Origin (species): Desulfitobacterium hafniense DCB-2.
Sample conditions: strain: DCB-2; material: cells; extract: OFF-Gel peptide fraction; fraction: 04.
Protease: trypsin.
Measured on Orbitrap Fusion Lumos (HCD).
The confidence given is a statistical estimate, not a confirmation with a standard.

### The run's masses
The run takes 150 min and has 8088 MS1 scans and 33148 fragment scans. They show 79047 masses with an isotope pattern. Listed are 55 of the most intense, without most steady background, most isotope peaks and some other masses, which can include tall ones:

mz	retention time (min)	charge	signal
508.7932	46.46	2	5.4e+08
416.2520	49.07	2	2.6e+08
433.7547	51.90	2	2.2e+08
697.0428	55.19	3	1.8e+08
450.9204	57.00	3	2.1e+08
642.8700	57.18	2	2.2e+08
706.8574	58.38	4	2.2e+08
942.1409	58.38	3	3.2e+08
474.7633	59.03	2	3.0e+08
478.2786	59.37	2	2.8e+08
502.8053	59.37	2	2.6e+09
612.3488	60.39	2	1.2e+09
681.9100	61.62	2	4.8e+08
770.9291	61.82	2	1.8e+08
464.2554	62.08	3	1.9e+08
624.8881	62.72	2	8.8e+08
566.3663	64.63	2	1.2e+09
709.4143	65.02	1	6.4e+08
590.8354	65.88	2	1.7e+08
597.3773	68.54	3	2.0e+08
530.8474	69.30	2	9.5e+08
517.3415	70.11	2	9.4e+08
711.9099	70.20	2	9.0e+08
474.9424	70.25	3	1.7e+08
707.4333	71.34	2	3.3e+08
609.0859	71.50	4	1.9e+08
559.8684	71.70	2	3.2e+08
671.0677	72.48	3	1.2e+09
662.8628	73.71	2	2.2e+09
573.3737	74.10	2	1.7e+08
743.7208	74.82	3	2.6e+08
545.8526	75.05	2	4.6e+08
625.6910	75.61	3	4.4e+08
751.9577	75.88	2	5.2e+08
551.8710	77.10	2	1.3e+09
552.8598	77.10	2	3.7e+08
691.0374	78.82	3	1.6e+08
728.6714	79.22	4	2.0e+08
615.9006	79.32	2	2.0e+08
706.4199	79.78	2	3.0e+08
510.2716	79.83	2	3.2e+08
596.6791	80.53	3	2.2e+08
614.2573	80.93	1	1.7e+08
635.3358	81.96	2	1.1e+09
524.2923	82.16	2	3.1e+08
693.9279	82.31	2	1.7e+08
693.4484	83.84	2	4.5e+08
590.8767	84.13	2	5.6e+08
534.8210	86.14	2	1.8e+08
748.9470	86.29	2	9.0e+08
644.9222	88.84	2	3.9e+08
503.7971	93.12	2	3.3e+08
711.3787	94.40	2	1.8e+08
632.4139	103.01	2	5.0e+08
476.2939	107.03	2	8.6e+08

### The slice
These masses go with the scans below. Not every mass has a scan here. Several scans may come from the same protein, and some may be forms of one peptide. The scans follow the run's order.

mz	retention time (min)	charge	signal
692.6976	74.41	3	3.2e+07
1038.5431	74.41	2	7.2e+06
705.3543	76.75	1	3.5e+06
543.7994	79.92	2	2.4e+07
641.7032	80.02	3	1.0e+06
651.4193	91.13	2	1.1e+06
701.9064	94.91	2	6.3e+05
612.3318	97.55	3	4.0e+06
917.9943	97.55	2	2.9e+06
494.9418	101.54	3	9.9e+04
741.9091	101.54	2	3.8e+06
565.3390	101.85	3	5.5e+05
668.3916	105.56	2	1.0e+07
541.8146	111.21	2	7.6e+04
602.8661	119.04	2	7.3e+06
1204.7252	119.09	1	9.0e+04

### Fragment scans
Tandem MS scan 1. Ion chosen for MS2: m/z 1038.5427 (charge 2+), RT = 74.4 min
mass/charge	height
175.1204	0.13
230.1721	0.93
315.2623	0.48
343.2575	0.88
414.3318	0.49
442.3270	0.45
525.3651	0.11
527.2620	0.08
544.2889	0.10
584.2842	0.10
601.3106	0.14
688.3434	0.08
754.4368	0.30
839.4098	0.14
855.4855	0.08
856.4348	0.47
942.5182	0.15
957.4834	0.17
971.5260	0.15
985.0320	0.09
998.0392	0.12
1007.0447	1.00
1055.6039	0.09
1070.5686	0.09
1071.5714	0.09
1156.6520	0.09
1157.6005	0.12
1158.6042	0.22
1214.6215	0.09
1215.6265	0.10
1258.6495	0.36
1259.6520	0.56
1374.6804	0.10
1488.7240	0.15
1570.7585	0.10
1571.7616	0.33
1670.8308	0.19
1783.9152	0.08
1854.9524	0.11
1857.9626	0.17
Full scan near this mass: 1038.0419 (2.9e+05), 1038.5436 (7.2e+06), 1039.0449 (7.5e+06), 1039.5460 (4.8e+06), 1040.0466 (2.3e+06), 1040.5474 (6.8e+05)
Peptide candidates:
1. (+229.16)-LVM(+15.99)NDTSITPASGPAGGSR	99%
Ions assigned: {"175.1204": "y1+", "230.1721": "intact tag", "315.2623": "a1+", "343.2575": "b1+", "414.3318": "a2+", "442.3270": "b2+", "525.3651": "b3-CH4SO+", "527.2620": "y6-NH3+", "544.2889": "y6+", "584.2842": "y7-NH3+", "601.3106": "y7+", "688.3434": "y8+", "754.4368": "b5-CH4SO+", "839.4098": "y10-NH3+", "855.4855": "b6-CH4SO+", "856.4348": "y10+", "942.5182": "b7-CH4SO+", "957.4834": "y11+", "1055.6039": "b8-CH4SO+", "1070.5686": "y12+", "1071.5714": "y12+ isotope", "1156.6520": "b9-CH4SO+", "1157.6005": "y13+", "1258.6495": "y14+", "1570.7585": "y17-CH4SO+"}

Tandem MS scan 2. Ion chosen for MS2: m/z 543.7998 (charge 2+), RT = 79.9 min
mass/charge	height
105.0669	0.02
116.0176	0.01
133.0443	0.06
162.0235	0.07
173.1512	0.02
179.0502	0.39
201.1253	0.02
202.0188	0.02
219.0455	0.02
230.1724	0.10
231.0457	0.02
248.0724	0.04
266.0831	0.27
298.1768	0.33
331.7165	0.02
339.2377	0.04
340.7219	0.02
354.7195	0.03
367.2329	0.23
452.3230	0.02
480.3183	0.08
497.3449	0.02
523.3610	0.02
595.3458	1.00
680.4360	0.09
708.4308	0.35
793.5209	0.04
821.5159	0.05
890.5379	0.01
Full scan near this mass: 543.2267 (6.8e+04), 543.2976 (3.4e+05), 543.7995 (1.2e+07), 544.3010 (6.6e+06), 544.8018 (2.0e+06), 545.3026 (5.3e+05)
Peptide candidates:
1. (+229.16)-HIDLISC(+57.02)	99%
Ions assigned: {"133.0443": "imm(C(cam))", "179.0502": "y1+", "201.1253": "internal IS", "230.1724": "intact tag", "248.0724": "y2-H2O+", "266.0831": "y2+", "339.2377": "a1+", "354.7195": "b4++", "367.2329": "b1+", "452.3230": "a2+", "480.3183": "b2+", "595.3458": "b3+", "680.4360": "a4+", "708.4308": "b4+", "793.5209": "a5+", "821.5159": "b5+", "890.5379": "b6-H2O+"}

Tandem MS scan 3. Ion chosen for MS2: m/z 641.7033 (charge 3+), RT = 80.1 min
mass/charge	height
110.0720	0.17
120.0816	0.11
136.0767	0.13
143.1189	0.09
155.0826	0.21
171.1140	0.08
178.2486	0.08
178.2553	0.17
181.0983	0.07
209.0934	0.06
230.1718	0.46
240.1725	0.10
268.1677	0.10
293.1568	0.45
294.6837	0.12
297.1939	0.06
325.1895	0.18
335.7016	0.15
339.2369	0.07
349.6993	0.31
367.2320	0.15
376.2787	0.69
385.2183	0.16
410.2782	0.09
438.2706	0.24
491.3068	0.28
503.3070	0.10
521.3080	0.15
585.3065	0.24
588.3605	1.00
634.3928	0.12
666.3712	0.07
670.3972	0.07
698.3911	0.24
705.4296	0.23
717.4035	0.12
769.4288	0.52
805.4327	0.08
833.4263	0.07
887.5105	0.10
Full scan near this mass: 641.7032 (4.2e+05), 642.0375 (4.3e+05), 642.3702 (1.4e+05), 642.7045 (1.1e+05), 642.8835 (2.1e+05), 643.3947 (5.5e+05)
Peptide candidates:
1. (+229.16)-HAM(+15.99)IAPGLGLEPDK(+229.16)	99%
Ions assigned: {"110.0720": "imm(H)", "143.1189": "internal GL-CO", "155.0826": "internal PG", "171.1140": "internal GL", "230.1718": "intact tag", "268.1677": "internal PGL", "293.1568": "b3++", "294.6837": "y3++", "325.1895": "internal PGLG", "339.2369": "a1+", "349.6993": "b4++", "367.2320": "b1+", "376.2787": "y1+", "385.2183": "b5++", "410.2782": "a2+", "438.2706": "b2+", "491.3068": "y2+", "521.3080": "b3-CH4SO+", "585.3065": "b3+", "588.3605": "y3+", "634.3928": "b4-CH4SO+", "670.3972": "a4+", "698.3911": "b4+", "705.4296": "b5-CH4SO+", "717.4035": "y4+", "769.4288": "b5+", "887.5105": "y6+"}

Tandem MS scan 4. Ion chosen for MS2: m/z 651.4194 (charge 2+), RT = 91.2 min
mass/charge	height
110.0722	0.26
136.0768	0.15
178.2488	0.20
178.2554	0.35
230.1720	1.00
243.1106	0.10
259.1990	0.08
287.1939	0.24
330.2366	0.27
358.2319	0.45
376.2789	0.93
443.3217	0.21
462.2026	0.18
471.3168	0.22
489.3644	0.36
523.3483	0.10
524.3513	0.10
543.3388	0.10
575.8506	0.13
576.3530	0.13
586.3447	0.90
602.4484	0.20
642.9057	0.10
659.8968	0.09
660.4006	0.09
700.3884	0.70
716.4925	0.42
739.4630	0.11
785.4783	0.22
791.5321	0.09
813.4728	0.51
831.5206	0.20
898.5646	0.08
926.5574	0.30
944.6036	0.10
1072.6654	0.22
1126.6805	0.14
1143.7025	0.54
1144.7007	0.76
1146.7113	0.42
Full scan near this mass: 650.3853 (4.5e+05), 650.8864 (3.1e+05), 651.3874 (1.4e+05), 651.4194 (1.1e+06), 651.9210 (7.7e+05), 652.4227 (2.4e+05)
Peptide candidates:
1. (+229.16)-GAIDNLLK(+229.16)	99%
Ions assigned: {"230.1720": "intact tag", "259.1990": "a1+", "287.1939": "b1+", "330.2366": "a2+", "358.2319": "b2+", "376.2789": "y1+", "443.3217": "a3+", "471.3168": "b3+", "489.3644": "y2+", "586.3447": "b4+", "602.4484": "y3+", "642.9057": "parent-NH3++", "700.3884": "b5+", "716.4925": "y4+", "785.4783": "a6+", "813.4728": "b6+", "831.5206": "y5+", "898.5646": "a7+", "926.5574": "b7+", "944.6036": "y6+"}

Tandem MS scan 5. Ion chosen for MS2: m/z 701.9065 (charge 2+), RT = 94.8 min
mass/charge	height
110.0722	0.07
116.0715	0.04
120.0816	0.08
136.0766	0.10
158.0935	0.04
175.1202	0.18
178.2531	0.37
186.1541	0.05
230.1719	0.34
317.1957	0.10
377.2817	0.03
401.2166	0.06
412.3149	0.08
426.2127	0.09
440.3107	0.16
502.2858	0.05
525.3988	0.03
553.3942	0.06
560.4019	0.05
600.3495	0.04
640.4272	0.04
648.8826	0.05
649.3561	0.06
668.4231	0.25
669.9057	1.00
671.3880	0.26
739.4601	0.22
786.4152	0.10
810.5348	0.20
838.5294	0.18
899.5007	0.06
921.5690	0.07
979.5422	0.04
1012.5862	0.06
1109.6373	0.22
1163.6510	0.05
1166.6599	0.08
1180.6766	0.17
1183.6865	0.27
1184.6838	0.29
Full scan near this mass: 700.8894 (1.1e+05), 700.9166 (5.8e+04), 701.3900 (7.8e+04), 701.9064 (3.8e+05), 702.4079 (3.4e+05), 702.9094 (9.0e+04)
Peptide candidates:
1. (+229.16)-PLIDAVM(+15.99)TAAR	99%
Ions assigned: {"158.0935": "y1-NH3+", "175.1202": "y1+", "230.1719": "intact tag", "317.1957": "y3+", "401.2166": "y4-NH3+", "412.3149": "a2+", "440.3107": "b2+", "525.3988": "a3+", "553.3942": "b3+", "600.3495": "y6-CH4SO+", "640.4272": "a4+", "668.4231": "b4+", "669.9057": "parent-CH4SO++", "671.3880": "y7-CH4SO+", "739.4601": "b5+", "786.4152": "y8-CH4SO+", "810.5348": "a6+", "838.5294": "b6+", "899.5007": "y9-CH4SO+", "921.5690": "b7-CH4SO+", "1012.5862": "y10-CH4SO+"}

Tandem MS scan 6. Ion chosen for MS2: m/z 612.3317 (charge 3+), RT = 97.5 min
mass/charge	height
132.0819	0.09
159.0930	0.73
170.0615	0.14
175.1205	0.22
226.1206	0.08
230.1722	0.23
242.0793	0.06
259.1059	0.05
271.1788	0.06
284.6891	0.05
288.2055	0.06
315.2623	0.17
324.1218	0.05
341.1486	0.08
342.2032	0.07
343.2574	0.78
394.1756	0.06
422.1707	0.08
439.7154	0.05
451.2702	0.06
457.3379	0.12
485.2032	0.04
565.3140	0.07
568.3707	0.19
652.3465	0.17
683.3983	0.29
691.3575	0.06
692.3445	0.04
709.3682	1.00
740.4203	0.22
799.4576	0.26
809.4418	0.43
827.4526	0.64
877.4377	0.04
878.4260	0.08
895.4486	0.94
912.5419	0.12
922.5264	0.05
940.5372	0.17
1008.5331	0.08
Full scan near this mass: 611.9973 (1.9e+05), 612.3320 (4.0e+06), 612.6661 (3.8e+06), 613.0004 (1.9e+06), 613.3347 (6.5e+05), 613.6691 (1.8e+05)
Peptide candidates:
1. (+229.16)-LPQDGSIWGSNYIR	99%
Ions assigned: {"159.0930": "imm(W)", "175.1205": "y1+", "226.1206": "internal PQ", "230.1722": "intact tag", "259.1059": "internal GSN", "271.1788": "y2-NH3+", "288.2055": "y2+", "315.2623": "a1+", "341.1486": "internal PQD", "343.2574": "b1+", "422.1707": "internal GSNY", "439.7154": "y7-NH3++", "451.2702": "y3+", "485.2032": "internal PQDGS", "565.3140": "y4+", "568.3707": "b3+", "652.3465": "y5+", "683.3983": "b4+", "691.3575": "y6-H2O+", "692.3445": "y6-NH3+", "709.3682": "y6+", "740.4203": "b5+", "799.4576": "a6+", "809.4418": "b6-H2O+", "827.4526": "b6+", "877.4377": "y7-H2O+", "878.4260": "y7-NH3+", "895.4486": "y7+", "912.5419": "a7+", "922.5264": "b7-H2O+", "940.5372": "b7+", "1008.5331": "y8+"}

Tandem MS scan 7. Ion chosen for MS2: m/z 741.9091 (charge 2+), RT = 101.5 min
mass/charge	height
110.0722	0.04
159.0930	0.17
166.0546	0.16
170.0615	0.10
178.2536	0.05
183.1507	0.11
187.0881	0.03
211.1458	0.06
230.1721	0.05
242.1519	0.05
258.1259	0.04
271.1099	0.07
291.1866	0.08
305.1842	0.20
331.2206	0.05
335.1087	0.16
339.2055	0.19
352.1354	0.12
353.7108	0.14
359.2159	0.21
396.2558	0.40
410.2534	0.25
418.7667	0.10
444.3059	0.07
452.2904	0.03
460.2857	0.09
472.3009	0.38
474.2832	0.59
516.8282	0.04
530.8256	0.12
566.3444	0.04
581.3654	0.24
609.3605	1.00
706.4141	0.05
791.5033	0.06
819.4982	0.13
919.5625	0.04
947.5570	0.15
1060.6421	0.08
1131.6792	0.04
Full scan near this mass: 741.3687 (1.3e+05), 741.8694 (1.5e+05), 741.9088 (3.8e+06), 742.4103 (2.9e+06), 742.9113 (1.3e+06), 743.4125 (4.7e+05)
Peptide candidates:
1. (+229.16)-ELHPLQLAWM(+15.99)	90%
2. (+229.16)-ELHPLQLAW(+15.99)M	10%
Same sequence; the site is what is uncertain.
Ions assigned, taking the likeliest candidate: {"110.0722": "imm(H)", "159.0930": "imm(W)", "166.0546": "y1+", "183.1507": "internal PL-CO", "211.1458": "internal PL", "230.1721": "intact tag", "242.1519": "internal LQ", "258.1259": "internal AW", "331.2206": "a1+", "339.2055": "internal PLQ", "352.1354": "y2+", "359.2159": "b1+", "410.2534": "b5++", "444.3059": "a2+", "452.2904": "internal PLQL", "472.3009": "b2+", "474.2832": "b6++", "530.8256": "b7++", "566.3444": "b8++", "581.3654": "a3+", "609.3605": "b3+", "706.4141": "b4+", "791.5033": "a5+", "819.4982": "b5+", "919.5625": "a6+", "947.5570": "b6+", "1060.6421": "b7+", "1131.6792": "b8+"}

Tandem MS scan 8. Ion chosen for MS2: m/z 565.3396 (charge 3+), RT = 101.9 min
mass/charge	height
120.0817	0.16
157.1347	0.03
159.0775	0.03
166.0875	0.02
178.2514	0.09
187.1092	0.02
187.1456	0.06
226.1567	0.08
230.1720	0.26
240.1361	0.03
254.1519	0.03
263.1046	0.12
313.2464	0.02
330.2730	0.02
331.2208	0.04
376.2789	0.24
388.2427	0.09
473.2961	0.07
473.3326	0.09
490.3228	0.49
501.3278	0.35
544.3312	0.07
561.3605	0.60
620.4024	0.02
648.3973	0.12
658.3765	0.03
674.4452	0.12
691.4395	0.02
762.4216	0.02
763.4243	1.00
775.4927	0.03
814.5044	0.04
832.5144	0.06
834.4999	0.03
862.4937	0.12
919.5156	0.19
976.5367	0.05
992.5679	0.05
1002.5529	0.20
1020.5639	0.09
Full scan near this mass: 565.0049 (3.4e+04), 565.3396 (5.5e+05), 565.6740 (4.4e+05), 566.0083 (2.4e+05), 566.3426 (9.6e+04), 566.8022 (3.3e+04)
Peptide candidates:
1. (+229.16)-TGIFDVGTLANK(+229.16)	99%
Ions assigned: {"120.0817": "imm(F)", "159.0775": "internal GT", "230.1720": "intact tag", "263.1046": "internal FD", "331.2208": "b1+", "376.2789": "y1+", "388.2427": "b2+", "473.2961": "y2-NH3+", "473.3326": "a3+", "490.3228": "y2+", "501.3278": "b3+", "544.3312": "y3-NH3+", "561.3605": "y3+", "620.4024": "a4+", "648.3973": "b4+", "674.4452": "y4+", "763.4243": "b5+", "775.4927": "y5+", "814.5044": "y6-H2O+", "832.5144": "y6+", "834.4999": "a6+", "862.4937": "b6+", "919.5156": "b7+", "992.5679": "a8+", "1002.5529": "b8-H2O+", "1020.5639": "b8+"}

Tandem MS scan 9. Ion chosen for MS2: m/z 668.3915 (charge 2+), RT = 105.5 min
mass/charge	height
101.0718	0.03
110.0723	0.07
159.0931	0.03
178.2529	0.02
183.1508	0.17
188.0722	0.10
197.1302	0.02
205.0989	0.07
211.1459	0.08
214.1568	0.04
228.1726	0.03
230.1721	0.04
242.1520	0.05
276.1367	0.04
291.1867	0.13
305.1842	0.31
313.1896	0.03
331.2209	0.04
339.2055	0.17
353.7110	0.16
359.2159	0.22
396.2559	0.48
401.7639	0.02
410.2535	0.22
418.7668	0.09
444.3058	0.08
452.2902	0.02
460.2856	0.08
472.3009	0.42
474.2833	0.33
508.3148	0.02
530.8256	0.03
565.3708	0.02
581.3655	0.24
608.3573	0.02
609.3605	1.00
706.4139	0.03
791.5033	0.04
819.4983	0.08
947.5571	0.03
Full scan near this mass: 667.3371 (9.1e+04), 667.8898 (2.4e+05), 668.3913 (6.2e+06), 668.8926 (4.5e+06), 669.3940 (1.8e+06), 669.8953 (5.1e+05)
Relative to scan 7, the neutral mass is about 147.04 Da lighter. Recurring here: scan 7's b2+, b3+, b4+, b5+, b5++, b6+, b6++ and b7++. Moved by the same mass: that scan's y2+ to 205.0989 (y1+ here).
Peptide candidates:
1. (+229.16)-ELHPLQLAW	99%
Ions assigned: {"101.0718": "imm(Q)", "110.0723": "imm(H)", "159.0931": "imm(W)", "183.1508": "internal PL-CO", "205.0989": "y1+", "211.1459": "internal PL", "214.1568": "internal LQ-CO", "230.1721": "intact tag", "242.1520": "internal LQ", "276.1367": "y2+", "313.1896": "internal QLA", "331.2209": "a1+", "339.2055": "internal PLQ", "353.7110": "b4++", "359.2159": "b1+", "410.2535": "b5++", "444.3058": "a2+", "452.2902": "internal PLQL", "472.3009": "b2+", "474.2833": "b6++", "530.8256": "b7++", "581.3655": "a3+", "609.3605": "b3+", "706.4139": "b4+", "791.5033": "a5+", "819.4983": "b5+", "947.5571": "b6+"}

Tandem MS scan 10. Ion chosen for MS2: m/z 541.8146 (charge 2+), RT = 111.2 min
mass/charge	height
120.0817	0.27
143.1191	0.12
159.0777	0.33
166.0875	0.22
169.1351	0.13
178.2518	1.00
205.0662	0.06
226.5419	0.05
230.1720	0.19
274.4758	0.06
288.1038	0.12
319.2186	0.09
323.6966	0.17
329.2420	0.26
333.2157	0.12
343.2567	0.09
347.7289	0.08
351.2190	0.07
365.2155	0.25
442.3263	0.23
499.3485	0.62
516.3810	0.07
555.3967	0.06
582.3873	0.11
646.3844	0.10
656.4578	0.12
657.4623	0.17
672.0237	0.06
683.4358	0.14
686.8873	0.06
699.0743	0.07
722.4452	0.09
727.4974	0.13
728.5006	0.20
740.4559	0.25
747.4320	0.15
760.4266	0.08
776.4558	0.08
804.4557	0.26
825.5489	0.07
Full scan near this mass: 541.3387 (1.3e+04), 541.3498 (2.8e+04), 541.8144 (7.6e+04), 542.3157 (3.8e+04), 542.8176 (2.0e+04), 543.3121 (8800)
Peptide candidates:
1. (+229.16)-VLGM(+15.99)TGIF	99%
Ions assigned: {"120.0817": "imm(F)", "166.0875": "y1+", "230.1720": "intact tag", "329.2420": "b1+", "442.3263": "b2+", "499.3485": "b3+", "582.3873": "b4-CH4SO+", "646.3844": "b4+", "683.4358": "b5-CH4SO+", "740.4559": "b6-CH4SO+", "747.4320": "b5+", "776.4558": "a6+", "804.4557": "b6+"}

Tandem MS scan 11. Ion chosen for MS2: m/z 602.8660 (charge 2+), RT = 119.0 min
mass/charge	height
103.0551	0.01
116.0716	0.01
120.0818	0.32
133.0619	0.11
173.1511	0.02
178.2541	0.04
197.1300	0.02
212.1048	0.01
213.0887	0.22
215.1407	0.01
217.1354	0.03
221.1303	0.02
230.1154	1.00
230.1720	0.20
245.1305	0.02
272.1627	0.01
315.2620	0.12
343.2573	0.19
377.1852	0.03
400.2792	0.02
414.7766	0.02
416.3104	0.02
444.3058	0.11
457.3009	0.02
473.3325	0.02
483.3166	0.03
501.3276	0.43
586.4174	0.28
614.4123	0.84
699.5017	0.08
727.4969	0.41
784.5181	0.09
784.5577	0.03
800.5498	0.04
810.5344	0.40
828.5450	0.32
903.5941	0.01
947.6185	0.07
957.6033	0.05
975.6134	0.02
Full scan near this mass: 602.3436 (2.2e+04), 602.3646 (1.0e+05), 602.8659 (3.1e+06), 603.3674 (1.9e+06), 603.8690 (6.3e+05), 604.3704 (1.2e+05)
Peptide candidates:
1. (+229.16)-ITGLITFPN	99%
Ions assigned: {"120.0818": "imm(F)", "133.0619": "y1+", "197.1300": "internal IT-H2O", "212.1048": "y2-H2O+", "213.0887": "y2-NH3+", "215.1407": "internal IT", "217.1354": "internal FP-CO", "230.1154": "y2+", "230.1720": "intact tag", "245.1305": "internal FP", "272.1627": "internal TGL", "315.2620": "a1+", "343.2573": "b1+", "377.1852": "y3+", "416.3104": "a2+", "444.3058": "b2+", "473.3325": "a3+", "483.3166": "b3-H2O+", "501.3276": "b3+", "586.4174": "a4+", "614.4123": "b4+", "699.5017": "a5+", "727.4969": "b5+", "800.5498": "a6+", "810.5344": "b6-H2O+", "828.5450": "b6+", "947.6185": "a7+", "957.6033": "b7-H2O+", "975.6134": "b7+"}

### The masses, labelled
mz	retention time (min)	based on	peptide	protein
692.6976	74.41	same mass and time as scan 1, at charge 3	(+229.16)-LVM(+15.99)NDTSITPASGPAGGSR	Aldehyde oxidase and xanthine dehydrogenase molybdopterin binding (B8G1B6)
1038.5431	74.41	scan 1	(+229.16)-LVM(+15.99)NDTSITPASGPAGGSR	Aldehyde oxidase and xanthine dehydrogenase molybdopterin binding (B8G1B6)
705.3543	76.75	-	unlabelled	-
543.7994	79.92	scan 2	(+229.16)-HIDLISC(+57.02)	Aldehyde oxidase and xanthine dehydrogenase molybdopterin binding (B8G1B6)
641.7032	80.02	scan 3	(+229.16)-HAM(+15.99)IAPGLGLEPDK(+229.16)	Aldehyde oxidase and xanthine dehydrogenase molybdopterin binding (B8G1B6)
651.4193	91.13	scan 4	(+229.16)-GAIDNLLK(+229.16)	P-type Ca(2+) transporter (B8FTH5)
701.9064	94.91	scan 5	(+229.16)-PLIDAVM(+15.99)TAAR	Aldehyde oxidase and xanthine dehydrogenase molybdopterin binding (B8G1B6)
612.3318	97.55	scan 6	(+229.16)-LPQDGSIWGSNYIR	Aldehyde oxidase and xanthine dehydrogenase molybdopterin binding (B8G1B6)
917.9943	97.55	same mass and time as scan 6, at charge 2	(+229.16)-LPQDGSIWGSNYIR	Aldehyde oxidase and xanthine dehydrogenase molybdopterin binding (B8G1B6)
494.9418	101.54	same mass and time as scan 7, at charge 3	(+229.16)-ELHPLQLAWM(+15.99) (site uncertain)	Aldehyde oxidase and xanthine dehydrogenase molybdopterin binding (B8G1B6)
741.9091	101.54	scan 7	(+229.16)-ELHPLQLAWM(+15.99) (site uncertain)	Aldehyde oxidase and xanthine dehydrogenase molybdopterin binding (B8G1B6)
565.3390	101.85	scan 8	(+229.16)-TGIFDVGTLANK(+229.16)	Aldehyde oxidase and xanthine dehydrogenase molybdopterin binding (B8G1B6)
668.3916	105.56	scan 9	(+229.16)-ELHPLQLAW	Aldehyde oxidase and xanthine dehydrogenase molybdopterin binding (B8G1B6)
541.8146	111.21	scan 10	(+229.16)-VLGM(+15.99)TGIF	Aldehyde oxidase and xanthine dehydrogenase molybdopterin binding (B8G1B6)
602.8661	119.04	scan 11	(+229.16)-ITGLITFPN	Aldehyde oxidase and xanthine dehydrogenase molybdopterin binding (B8G1B6)
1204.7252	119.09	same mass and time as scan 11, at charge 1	(+229.16)-ITGLITFPN	Aldehyde oxidase and xanthine dehydrogenase molybdopterin binding (B8G1B6)

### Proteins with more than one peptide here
- Scans 1, 2, 3, 5, 6, 7, 8, 9, 10 and 11: 10 peptides of Aldehyde oxidase and xanthine dehydrogenase molybdopterin binding (Dhaf_3146, B8G1B6). These scans cover residues 84-93, 144-154, 169-182, 251-259, 397-410, 681-699, 787-802 and 831-837 of its 910 residues.